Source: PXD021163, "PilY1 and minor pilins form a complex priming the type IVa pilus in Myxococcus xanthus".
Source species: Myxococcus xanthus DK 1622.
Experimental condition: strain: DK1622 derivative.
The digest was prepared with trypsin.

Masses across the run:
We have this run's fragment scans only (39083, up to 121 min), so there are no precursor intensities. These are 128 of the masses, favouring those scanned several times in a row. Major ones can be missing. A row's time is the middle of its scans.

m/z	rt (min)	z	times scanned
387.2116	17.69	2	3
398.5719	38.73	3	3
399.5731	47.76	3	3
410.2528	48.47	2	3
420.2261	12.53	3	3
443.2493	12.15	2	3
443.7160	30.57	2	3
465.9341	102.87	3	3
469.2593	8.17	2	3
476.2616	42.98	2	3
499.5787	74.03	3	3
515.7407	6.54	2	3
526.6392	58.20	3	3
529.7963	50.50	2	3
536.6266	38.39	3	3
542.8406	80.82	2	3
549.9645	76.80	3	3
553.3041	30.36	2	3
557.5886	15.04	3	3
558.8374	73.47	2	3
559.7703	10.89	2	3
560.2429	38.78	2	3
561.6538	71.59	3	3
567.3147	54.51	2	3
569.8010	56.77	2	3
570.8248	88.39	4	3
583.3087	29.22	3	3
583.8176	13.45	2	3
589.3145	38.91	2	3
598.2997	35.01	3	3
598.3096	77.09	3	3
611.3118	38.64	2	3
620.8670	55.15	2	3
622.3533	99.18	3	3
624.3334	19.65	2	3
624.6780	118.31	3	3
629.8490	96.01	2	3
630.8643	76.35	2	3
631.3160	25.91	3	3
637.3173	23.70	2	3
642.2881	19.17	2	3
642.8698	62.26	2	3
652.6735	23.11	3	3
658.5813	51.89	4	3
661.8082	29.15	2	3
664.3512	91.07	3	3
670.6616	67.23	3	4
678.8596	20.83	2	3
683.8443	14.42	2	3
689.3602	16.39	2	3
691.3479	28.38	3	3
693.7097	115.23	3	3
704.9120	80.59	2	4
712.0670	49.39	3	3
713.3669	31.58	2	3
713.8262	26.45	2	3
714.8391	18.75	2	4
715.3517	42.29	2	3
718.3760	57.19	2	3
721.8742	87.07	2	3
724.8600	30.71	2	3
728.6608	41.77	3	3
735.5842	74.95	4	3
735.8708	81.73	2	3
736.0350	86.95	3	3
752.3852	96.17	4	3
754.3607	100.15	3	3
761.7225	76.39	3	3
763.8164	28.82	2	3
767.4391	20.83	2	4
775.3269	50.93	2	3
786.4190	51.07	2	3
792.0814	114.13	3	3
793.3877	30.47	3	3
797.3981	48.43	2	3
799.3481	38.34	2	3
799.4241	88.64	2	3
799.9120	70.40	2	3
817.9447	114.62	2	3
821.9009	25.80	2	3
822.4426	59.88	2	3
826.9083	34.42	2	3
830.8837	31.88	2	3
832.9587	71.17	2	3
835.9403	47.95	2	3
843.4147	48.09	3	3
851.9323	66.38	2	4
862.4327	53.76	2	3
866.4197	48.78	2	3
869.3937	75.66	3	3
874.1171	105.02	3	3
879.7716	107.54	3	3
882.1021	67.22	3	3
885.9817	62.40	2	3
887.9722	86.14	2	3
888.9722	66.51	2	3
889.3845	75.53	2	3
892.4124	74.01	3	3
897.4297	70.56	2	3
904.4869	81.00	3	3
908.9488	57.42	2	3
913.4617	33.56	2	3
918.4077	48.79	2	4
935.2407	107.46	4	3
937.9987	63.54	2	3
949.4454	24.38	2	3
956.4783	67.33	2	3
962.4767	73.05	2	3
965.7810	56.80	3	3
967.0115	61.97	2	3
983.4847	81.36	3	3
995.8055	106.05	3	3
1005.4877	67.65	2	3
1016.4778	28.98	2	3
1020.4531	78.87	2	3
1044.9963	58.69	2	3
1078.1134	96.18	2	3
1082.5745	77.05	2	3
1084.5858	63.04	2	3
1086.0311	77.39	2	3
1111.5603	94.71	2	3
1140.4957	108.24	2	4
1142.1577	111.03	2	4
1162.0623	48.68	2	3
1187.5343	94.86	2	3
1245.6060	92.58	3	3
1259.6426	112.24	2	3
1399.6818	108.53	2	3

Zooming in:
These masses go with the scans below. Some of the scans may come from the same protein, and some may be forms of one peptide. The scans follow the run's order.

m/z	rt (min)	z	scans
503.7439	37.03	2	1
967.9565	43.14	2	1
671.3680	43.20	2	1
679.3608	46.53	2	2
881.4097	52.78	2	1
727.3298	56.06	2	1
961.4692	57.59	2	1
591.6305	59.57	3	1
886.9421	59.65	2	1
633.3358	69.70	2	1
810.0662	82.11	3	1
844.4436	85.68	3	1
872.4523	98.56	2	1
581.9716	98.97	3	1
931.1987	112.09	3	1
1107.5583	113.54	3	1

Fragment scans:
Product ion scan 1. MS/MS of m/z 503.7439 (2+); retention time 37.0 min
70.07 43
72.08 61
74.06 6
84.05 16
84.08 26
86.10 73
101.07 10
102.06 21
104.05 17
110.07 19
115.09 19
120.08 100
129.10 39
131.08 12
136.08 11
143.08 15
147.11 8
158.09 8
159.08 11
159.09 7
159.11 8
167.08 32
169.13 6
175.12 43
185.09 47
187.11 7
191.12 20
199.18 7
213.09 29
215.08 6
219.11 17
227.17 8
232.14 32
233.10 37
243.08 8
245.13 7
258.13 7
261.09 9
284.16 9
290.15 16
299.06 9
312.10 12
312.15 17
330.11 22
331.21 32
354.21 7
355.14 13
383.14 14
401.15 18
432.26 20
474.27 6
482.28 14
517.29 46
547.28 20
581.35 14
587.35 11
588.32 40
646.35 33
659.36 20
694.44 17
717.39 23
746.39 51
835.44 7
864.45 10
Top hit: EMSAAWVGR, probability 99%
Peak labels: 175.12 y1, 232.14 y2, 331.21 y3, 517.29 y4, 588.32 y5, 659.36 y6, 746.39 y7, 261.09 b2, 158.09 y1-17, 243.08 b2-18, 330.11 b3-18, 401.15 b4-18, 102.06 a1, 233.10 a2, 72.08 imm V, 84.05 imm E-18, 104.05 imm M, 159.09 imm W

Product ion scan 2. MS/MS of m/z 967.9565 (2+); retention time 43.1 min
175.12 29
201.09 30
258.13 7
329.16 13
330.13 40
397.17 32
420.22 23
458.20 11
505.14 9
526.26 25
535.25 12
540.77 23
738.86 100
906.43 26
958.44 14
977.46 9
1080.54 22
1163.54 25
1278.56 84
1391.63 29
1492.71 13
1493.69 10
Top hit: AEELTIN[Deamidated]GEASGNIDASSR, probability 99%
Peak labels: 175.12 y1, 420.22 y4, 535.25 y5, 906.43 y9, 977.46 y10, 1163.54 y12, 1278.56 y13, 1391.63 y14, 1492.71 y15, 201.09 b2, 330.13 b3, 958.44 b9, 526.26 b5-18

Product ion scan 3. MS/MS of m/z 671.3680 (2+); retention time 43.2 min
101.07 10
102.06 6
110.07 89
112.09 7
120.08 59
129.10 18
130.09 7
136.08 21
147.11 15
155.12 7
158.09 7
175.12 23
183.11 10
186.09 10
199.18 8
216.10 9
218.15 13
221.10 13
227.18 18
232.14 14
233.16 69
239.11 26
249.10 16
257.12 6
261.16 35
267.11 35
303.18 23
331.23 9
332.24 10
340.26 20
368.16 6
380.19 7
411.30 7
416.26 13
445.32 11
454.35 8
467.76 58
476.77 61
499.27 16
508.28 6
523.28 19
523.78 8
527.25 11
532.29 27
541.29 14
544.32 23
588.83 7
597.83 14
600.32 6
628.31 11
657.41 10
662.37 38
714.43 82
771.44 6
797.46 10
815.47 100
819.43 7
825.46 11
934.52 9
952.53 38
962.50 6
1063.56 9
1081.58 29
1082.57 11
Top hit: FLEHTGIQIAGR, probability 99%
Peak labels: 175.12 y1, 232.14 y2, 303.18 y3, 416.26 y4, 544.32 y5, 657.41 y6, 714.43 y7, 815.47 y8, 952.53 y9, 476.77 y9(2+), 1081.58 y10, 541.29 y10(2+), 597.83 y11(2+), 261.16 b2, 527.25 b4, 628.31 b5, 158.09 y1-17, 797.46 y8-18, 934.52 y9-18, 467.76 y9-18(2+), 1063.56 y10-18, 532.29 y10-18(2+), 588.83 y11-18(2+), 233.16 a2, 499.27 a4, 600.32 a5, 662.37 precursor-18(2+), 221.10 int HT-18, 239.11 int HT, 249.10 int EH-18, 267.11 int EH, 368.16 int EHT, 380.19 int LEH, 101.07 imm Q, 102.06 imm E, 110.07 imm H, 112.09 imm R-17, 120.08 imm F

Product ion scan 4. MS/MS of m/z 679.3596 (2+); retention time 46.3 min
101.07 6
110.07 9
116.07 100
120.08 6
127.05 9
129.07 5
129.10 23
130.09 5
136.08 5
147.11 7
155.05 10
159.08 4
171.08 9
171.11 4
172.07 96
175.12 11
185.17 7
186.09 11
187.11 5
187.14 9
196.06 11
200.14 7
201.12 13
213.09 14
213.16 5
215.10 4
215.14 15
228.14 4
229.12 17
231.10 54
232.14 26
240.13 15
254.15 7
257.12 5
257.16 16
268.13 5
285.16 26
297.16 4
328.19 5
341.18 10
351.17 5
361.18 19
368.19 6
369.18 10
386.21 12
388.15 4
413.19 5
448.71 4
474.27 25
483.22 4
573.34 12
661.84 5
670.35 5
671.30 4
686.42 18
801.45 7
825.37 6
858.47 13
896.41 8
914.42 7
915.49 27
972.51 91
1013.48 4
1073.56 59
Top hit: GNLTGGGDLVIEGR, probability 99%
Peak labels: 175.12 y1, 232.14 y2, 361.18 y3, 474.27 y4, 573.34 y5, 686.42 y6, 801.45 y7, 858.47 y8, 915.49 y9, 972.51 y10, 1073.56 y11, 172.07 b2, 285.16 b3, 386.21 b4, 155.05 b2-17, 268.13 b3-17, 368.19 b4-18, 369.18 b4-17, 483.22 b6-17, 257.16 a3, 670.35 precursor-18(2+), 159.08 int TG, 185.17 int LV-28, 187.14 int LT-28, 200.14 int NL-28, 201.12 int DL-28, 213.16 int LV, 215.14 int LT, 228.14 int NL, 229.12 int DL, 328.19 int DLV

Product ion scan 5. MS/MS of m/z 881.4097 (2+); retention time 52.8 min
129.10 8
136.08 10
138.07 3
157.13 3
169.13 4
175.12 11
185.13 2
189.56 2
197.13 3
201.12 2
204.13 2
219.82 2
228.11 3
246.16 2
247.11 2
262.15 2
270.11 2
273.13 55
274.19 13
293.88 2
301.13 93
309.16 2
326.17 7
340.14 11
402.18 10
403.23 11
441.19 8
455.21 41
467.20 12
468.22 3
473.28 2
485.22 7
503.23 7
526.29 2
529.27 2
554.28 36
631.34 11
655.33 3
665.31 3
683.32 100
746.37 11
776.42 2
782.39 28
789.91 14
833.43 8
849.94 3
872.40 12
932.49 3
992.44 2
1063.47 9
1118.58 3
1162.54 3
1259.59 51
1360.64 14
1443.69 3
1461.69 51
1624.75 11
Top hit: HYTTPVAMDDLDEVR, probability 99%
Peak labels: 175.12 y1, 274.19 y2, 403.23 y3, 631.34 y5, 746.37 y6, 992.44 y8, 1063.47 y9, 1162.54 y10, 1259.59 y11, 1360.64 y12, 1461.69 y13, 1624.75 y14, 301.13 b2, 402.18 b3, 503.23 b4, 1443.69 y13-18, 485.22 b4-18, 273.13 a2, 872.40 precursor-18(2+), 169.13 int PV-28, 197.13 int PV, 136.08 imm Y

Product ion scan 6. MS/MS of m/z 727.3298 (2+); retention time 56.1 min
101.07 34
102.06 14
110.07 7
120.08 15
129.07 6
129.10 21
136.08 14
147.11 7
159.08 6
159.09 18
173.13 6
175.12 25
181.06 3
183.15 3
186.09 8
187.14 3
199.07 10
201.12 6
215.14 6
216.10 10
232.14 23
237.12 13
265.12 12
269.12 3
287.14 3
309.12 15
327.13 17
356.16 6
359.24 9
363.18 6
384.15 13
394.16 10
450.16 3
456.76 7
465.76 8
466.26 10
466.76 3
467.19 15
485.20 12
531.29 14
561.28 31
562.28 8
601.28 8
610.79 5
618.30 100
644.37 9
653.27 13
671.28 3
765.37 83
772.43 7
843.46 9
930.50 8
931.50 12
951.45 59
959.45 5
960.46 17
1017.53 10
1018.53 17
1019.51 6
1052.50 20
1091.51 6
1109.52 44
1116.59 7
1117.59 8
Top hit: ESQGTWFGPTMGR, probability 99%
Peak labels: 175.12 y1, 232.14 y2, 363.18 y3, 561.28 y5, 618.30 y6, 765.37 y7, 951.45 y8, 1052.50 y9, 1109.52 y10, 601.28 y6-17, 1091.51 y10-18, 610.79 y11-17(2+), 199.07 b2-18, 327.13 b3-18, 384.15 b4-18, 485.20 b5-18, 671.28 b6-18, 102.06 a1, 159.08 int GT, 216.10 int SQ, 269.12 int QGT-18, 287.14 int QGT, 101.07 imm Q, 120.08 imm F, 159.09 imm W
Another precursor seems to contribute: QGKPHVVTTIVSSAQLGDIAR [z=3] - 186.09 b2, 359.24 y3, 531.29 y5, 644.37 y6, 772.43 y7, 930.50 y9, 1017.53 y10, 1116.59 y11

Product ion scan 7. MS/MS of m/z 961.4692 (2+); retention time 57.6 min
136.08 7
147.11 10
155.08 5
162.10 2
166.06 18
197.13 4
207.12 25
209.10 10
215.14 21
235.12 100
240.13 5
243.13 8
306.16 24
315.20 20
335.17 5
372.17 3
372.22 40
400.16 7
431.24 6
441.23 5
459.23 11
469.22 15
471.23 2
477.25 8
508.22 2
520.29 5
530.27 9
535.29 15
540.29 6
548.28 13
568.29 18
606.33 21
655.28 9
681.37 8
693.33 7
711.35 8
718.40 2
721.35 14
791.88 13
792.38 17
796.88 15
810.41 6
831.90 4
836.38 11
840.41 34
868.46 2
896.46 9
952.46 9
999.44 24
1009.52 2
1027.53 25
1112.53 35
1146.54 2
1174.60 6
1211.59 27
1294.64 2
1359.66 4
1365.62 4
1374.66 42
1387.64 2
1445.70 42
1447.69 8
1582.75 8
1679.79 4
Top hit: EIPHAYVLYDDAYGPAK, probability 99%
Peak labels: 147.11 y1, 315.20 y3, 372.22 y4, 535.29 y5, 606.33 y6, 721.35 y7, 836.38 y8, 999.44 y9, 1112.53 y10, 1211.59 y11, 1374.66 y12, 1445.70 y13, 1582.75 y14, 791.88 y14(2+), 1679.79 y15, 840.41 y15(2+), 243.13 b2, 477.25 b4, 548.28 b5, 711.35 b6, 810.41 b7, 831.90 y15-17(2+), 459.23 b4-18, 530.27 b5-18, 693.33 b6-18, 215.14 a2, 520.29 a5, 952.46 precursor-18(2+), 155.08 int GP, 207.12 int PH-28, 209.10 int HA, 235.12 int PH, 306.16 int PHA, 469.22 int PHAY, 471.23 int HAYV, 568.29 int PHAYV, 681.37 int PHAYVL, 136.08 imm Y, 792.38 y14(2+) M+1

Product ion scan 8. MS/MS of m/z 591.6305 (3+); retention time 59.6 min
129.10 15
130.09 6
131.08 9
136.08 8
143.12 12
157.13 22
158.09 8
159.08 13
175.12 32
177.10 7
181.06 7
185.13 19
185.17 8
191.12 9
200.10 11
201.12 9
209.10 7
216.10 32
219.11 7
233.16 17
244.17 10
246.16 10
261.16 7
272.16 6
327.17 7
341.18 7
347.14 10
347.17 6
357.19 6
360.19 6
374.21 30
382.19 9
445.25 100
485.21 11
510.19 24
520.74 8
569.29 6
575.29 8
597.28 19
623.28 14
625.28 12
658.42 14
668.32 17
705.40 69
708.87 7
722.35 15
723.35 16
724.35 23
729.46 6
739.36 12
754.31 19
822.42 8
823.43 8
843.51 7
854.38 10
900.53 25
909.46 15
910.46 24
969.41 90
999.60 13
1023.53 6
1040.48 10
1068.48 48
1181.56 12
Top hit: SQMIHAADDVLFAQAR, probability 99%
Peak labels: 175.12 y1, 246.16 y2, 374.21 y3, 445.25 y4, 705.40 y6, 216.10 b2, 347.14 b3, 597.28 b5, 668.32 b6, 739.36 b7, 854.38 b8, 969.41 b9, 485.21 b9(2+), 1068.48 b10, 1181.56 b11, 158.09 y1-17, 357.19 y3-17, 575.29 y5-17, 569.29 a5, 1040.48 a10, 191.12 int FA-28, 200.10 int AQ, 209.10 int HA, 219.11 int FA, 233.16 int LF-28, 261.16 int LF, 347.17 int FAQ, 382.19 int MIH

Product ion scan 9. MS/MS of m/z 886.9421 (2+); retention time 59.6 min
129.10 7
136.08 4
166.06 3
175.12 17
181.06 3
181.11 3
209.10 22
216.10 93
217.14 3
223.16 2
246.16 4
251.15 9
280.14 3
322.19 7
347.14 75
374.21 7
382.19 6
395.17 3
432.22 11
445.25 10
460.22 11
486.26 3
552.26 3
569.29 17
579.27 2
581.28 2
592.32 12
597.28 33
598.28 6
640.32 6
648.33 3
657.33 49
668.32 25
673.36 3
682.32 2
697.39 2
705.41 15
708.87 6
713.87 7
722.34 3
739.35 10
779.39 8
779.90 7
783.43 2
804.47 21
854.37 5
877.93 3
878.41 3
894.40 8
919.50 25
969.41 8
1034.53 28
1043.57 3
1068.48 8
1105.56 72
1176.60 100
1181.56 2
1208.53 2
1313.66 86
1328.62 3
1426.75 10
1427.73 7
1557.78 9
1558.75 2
Same neutral mass as scan 8, at another charge and at about the same time. The peaks in common include scan 8's b9, b10, b11, y1, y2, y3, y4 and y6.
Top hit: SQMIHAADDVLFAQAR, probability 99%
Peak labels: 175.12 y1, 246.16 y2, 374.21 y3, 445.25 y4, 592.32 y5, 705.41 y6, 804.47 y7, 919.50 y8, 1034.53 y9, 1105.56 y10, 1176.60 y11, 1313.66 y12, 657.33 y12(2+), 1426.75 y13, 713.87 y13(2+), 1557.78 y14, 779.39 y14(2+), 216.10 b2, 347.14 b3, 460.22 b4, 597.28 b5, 668.32 b6, 739.35 b7, 854.37 b8, 969.41 b9, 1068.48 b10, 1181.56 b11, 1328.62 b12, 648.33 y12-18(2+), 579.27 b5-18, 569.29 a5, 640.32 a6, 877.93 precursor-18(2+), 181.11 int HA-28, 209.10 int HA, 223.16 int IH-28, 251.15 int IH, 280.14 int HAA, 322.19 int IHA, 382.19 int MIH, 395.17 int HAAD

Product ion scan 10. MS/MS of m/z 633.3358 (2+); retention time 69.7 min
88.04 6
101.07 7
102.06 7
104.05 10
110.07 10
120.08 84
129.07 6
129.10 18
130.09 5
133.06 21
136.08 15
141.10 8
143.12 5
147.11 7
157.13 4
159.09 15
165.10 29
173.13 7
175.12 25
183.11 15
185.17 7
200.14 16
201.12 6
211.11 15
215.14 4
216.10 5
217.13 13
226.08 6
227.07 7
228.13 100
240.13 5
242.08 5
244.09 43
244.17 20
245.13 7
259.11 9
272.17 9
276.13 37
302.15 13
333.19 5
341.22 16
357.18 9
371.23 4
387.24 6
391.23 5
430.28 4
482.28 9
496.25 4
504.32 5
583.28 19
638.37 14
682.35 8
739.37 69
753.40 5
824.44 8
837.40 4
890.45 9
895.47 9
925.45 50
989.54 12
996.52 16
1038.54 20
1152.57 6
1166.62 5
Top hit: LNLWGVSYGTR, probability 99%
Peak labels: 175.12 y1, 333.19 y3, 496.25 y4, 583.28 y5, 682.35 y6, 739.37 y7, 925.45 y8, 1038.54 y9, 1152.57 y10, 228.13 b2, 341.22 b3, 211.11 b2-17, 753.40 b7-17, 200.14 a2, 136.08 imm Y, 159.09 imm W

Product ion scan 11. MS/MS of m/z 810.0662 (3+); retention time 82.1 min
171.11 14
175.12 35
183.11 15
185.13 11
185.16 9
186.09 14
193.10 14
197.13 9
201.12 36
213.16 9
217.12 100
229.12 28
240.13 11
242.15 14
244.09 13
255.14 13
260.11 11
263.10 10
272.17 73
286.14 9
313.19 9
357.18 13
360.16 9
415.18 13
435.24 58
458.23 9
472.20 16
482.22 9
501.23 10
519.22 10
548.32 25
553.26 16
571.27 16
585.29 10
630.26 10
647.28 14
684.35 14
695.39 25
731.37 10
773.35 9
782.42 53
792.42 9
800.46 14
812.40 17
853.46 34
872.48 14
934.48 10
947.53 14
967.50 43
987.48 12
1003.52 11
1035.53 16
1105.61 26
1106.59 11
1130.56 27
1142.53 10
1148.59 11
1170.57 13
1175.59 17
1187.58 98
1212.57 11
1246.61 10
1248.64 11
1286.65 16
Top hit: EVVDGALGAGSDAVGYNASFLYPR, probability 99%
Peak labels: 175.12 y1, 272.17 y2, 435.24 y3, 548.32 y4, 695.39 y5, 782.42 y6, 853.46 y7, 967.50 y8, 1130.56 y9, 1187.58 y10, 1286.65 y11, 229.12 b2, 571.27 b6, 684.35 b7, 1142.53 b13, 255.14 y2-17, 1170.57 y10-17, 585.29 y10-18(2+), 482.22 b5-18, 553.26 b6-18, 201.12 a2, 171.11 int LG, 185.13 int AL, 186.09 int NA, 242.15 int GAL, 244.09 int DGA, 286.14 int DAV, 313.19 int ALGA, 357.18 int DGAL

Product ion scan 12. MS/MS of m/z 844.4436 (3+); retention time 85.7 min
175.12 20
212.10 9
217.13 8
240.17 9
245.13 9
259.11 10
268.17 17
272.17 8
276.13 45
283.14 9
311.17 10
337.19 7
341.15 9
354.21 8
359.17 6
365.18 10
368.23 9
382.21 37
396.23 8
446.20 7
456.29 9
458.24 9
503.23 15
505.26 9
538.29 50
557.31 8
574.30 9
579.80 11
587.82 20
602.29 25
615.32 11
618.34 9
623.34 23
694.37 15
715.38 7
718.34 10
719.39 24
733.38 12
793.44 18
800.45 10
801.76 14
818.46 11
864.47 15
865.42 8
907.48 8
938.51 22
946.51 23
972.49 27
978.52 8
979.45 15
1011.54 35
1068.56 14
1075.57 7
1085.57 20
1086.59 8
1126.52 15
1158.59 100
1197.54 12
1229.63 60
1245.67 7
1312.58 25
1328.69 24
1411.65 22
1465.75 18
Top hit: GAPGLNPNVFVHVAPDGAVTIVC[Carbamidomethyl]AR, probability 99%
Peak labels: 175.12 y1, 505.26 y4, 618.34 y5, 719.39 y6, 818.46 y7, 946.51 y9, 1158.59 y11, 579.80 y11(2+), 1229.63 y12, 615.32 y12(2+), 1328.69 y13, 1465.75 y14, 733.38 y14(2+), 1011.54 y19(2+), 1068.56 y20(2+), 801.76 y23(3+), 283.14 b4, 396.23 b5, 800.45 y7-18, 368.23 a5, 268.17 int PGL, 311.17 int PNV, 341.15 int APDG, 382.21 int PGLN, 458.24 int PNVF, 557.31 int PNVFV, 694.37 int PNVFVH
Another precursor seems to contribute: FQVDAFNFADDELR [z=2] - 276.13 b2, 718.34 y6, 979.45 y8, 1126.52 y9, 1312.58 y11, 1411.65 y12

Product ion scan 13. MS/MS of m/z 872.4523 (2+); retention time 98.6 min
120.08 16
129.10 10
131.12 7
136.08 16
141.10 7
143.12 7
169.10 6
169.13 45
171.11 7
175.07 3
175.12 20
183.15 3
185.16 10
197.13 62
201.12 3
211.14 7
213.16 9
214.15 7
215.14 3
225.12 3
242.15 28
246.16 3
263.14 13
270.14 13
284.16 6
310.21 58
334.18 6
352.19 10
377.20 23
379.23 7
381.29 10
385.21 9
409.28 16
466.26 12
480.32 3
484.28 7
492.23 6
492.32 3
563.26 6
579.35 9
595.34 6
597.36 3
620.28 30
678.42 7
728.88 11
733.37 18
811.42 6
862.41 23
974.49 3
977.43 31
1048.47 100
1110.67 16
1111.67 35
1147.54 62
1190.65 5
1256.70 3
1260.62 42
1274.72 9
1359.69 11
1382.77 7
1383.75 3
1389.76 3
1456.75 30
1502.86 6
Top hit: SSLPVLVADELGADMAR, probability 99%
Peak labels: 175.12 y1, 246.16 y2, 377.20 y3, 492.23 y4, 563.26 y5, 620.28 y6, 733.37 y7, 862.41 y8, 977.43 y9, 1048.47 y10, 1147.54 y11, 1260.62 y12, 1359.69 y13, 1456.75 y14, 728.88 y14(2+), 175.07 b2, 385.21 b4, 484.28 b5, 597.36 b6, 270.14 b3-18, 466.26 b5-18, 579.35 b6-18, 678.42 b7-18, 143.12 int VA-28, 169.13 int PV-28, 171.11 int VA, 183.15 int LP-28, 185.16 int VL-28, 197.13 int PV, 201.12 int SL, 211.14 int LP, 213.16 int VL, 242.15 int LGA, 310.21 int LPV, 409.28 int PVLV, 480.32 int PVLVA, 595.34 int PVLVAD

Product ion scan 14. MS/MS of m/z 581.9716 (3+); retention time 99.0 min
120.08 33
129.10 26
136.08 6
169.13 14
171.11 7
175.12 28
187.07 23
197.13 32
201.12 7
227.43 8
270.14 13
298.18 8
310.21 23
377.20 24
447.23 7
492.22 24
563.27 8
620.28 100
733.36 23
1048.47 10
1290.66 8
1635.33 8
The same neutral mass as scan 13, in a different charge state and at about the same time. Shared peaks include that scan's y1, y3, y4, y5, y6, y7 and y10.
Top hit: SSLPVLVADELGADMAR, probability 90%
Peak labels: 175.12 y1, 377.20 y3, 492.22 y4, 563.27 y5, 620.28 y6, 733.36 y7, 1048.47 y10, 270.14 b3-18, 169.13 int PV-28, 171.11 int VA, 187.07 int AD, 197.13 int PV, 201.12 int SL, 310.21 int LPV

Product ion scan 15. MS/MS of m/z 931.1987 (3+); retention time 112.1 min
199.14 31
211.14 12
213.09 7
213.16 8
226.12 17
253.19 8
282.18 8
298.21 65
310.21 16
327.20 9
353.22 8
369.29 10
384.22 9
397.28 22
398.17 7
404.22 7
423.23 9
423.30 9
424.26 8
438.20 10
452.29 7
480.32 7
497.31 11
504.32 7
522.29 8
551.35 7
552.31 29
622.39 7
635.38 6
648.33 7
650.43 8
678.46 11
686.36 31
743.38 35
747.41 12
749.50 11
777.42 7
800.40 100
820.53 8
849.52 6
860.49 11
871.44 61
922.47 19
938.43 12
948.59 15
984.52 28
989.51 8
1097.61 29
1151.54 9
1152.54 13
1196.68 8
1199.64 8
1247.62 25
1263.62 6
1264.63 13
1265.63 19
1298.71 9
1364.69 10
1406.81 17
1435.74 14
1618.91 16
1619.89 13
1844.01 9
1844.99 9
Top hit: VVVVPALAAQPQPDPLVLLAGGPGQAASR, probability 99%
Peak labels: 404.22 y4, 686.36 y7, 743.38 y8, 800.40 y9, 871.44 y10, 984.52 y11, 1097.61 y12, 1196.68 y13, 1406.81 y15, 1844.01 y19, 199.14 b2, 298.21 b3, 397.28 b4, 678.46 b7, 749.50 b8, 820.53 b9, 948.59 b10, 369.29 a4, 211.14 int PL, 213.09 int PD, 213.16 int LV, 226.12 int QP, 282.18 int PAL, 310.21 int PLV, 327.20 int ALAA, 353.22 int PALA, 384.22 int LAAQ, 423.23 int PDPL, 423.30 int PLVL, 424.26 int PALAA, 438.20 int PQPD, 522.29 int PDPLV, 552.31 int PALAAQ, 635.38 int PDPLVL, 648.33 int PQPDPL

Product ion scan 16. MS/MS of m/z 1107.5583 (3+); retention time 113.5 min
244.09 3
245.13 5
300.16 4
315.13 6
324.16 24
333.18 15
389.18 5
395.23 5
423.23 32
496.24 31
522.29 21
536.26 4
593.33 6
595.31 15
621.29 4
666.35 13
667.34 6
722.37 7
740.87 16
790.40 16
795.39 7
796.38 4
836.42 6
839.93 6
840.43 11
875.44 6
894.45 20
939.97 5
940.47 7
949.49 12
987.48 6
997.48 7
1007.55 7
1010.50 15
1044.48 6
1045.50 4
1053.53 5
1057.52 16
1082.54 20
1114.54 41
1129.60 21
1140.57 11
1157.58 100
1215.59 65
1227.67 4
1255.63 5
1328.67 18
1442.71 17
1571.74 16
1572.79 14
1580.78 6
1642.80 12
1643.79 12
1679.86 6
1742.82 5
Top hit: FPYQVNTHGLPPEVVAENLTGYVEAVYGEK, probability 99%
Peak labels: 333.18 y3, 496.24 y4, 595.31 y5, 666.35 y6, 795.39 y7, 894.45 y8, 1057.52 y9, 1114.54 y10, 1215.59 y11, 1328.67 y12, 1442.71 y13, 1571.74 y14, 1642.80 y15, 1082.54 y20(2+), 245.13 b2, 536.26 b4, 987.48 b8, 1044.48 b9, 1157.58 b10, 740.87 b13(2+), 790.40 b14(2+), 839.93 b15(2+), 875.44 b16(2+), 939.97 b17(2+), 1053.53 b19(2+), 1140.57 b10-17, 667.34 b12-18(2+), 244.09 int EN, 300.16 int VAE, 315.13 int AEN, 324.16 int PPE, 389.18 int PYQ, 423.23 int PPEV, 522.29 int PPEVV, 593.33 int PPEVVA

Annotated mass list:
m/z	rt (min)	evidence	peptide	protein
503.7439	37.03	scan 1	EMSAAWVGR	Amine oxidase domain-containing protein (Q1DAZ2)
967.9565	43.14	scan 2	AEELTIN[Deamidated]GEASGNIDASSR	bacN
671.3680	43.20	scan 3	FLEHTGIQIAGR	Amine oxidase domain-containing protein (Q1DAZ2)
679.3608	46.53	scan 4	GNLTGGGDLVIEGR	bacN
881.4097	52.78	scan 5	HYTTPVAMDDLDEVR	Hydrolase, alpha/beta fold family (Q1CXC8)
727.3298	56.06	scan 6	ESQGTWFGPTMGR	Hydrolase, alpha/beta fold family (Q1CXC8)
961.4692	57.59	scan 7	EIPHAYVLYDDAYGPAK	Amine oxidase domain-containing protein (Q1DAZ2)
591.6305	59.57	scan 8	SQMIHAADDVLFAQAR	Amine oxidase domain-containing protein (Q1DAZ2)
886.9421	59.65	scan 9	SQMIHAADDVLFAQAR	Amine oxidase domain-containing protein (Q1DAZ2)
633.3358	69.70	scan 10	LNLWGVSYGTR	Hydrolase, alpha/beta fold family (Q1CXC8)
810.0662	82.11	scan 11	EVVDGALGAGSDAVGYNASFLYPR	Amine oxidase domain-containing protein (Q1DAZ2)
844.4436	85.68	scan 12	GAPGLNPNVFVHVAPDGAVTIVC[Carbamidomethyl]AR	iorB
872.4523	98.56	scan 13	SSLPVLVADELGADMAR	iorB
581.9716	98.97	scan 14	SSLPVLVADELGADMAR	iorB
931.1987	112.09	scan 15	VVVVPALAAQPQPDPLVLLAGGPGQAASR	Hydrolase, alpha/beta fold family (Q1CXC8)
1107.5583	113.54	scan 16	FPYQVNTHGLPPEVVAENLTGYVEAVYGEK	Amine oxidase domain-containing protein (Q1DAZ2)

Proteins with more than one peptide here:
- Scans 1, 3, 7, 8, 9, 11 and 16: 6 peptides of Amine oxidase domain-containing protein (MXAN_1943, Q1DAZ2). These scans cover residues 92-121, 164-172, 181-204, 363-395 and 401-412 of its 437 residues.
- Scans 2 and 4: 2 peptides of Bactofilin BacN (bacN, Q1D3H0). These scans cover residues 17-30 and 55-73 of its 113 residues.
- Scans 5, 6, 10 and 15: 4 peptides of Hydrolase, alpha/beta fold family (MXAN_6828, Q1CXC8). These scans cover residues 85-113, 181-195, 203-213 and 383-395 of its 505 residues.
- Scans 12, 13 and 14: 2 peptides of Isoquinoline 1-oxidoreductase, beta subunit (iorB, Q1D2Y3). These scans cover residues 45-69 and 78-94 of its 753 residues.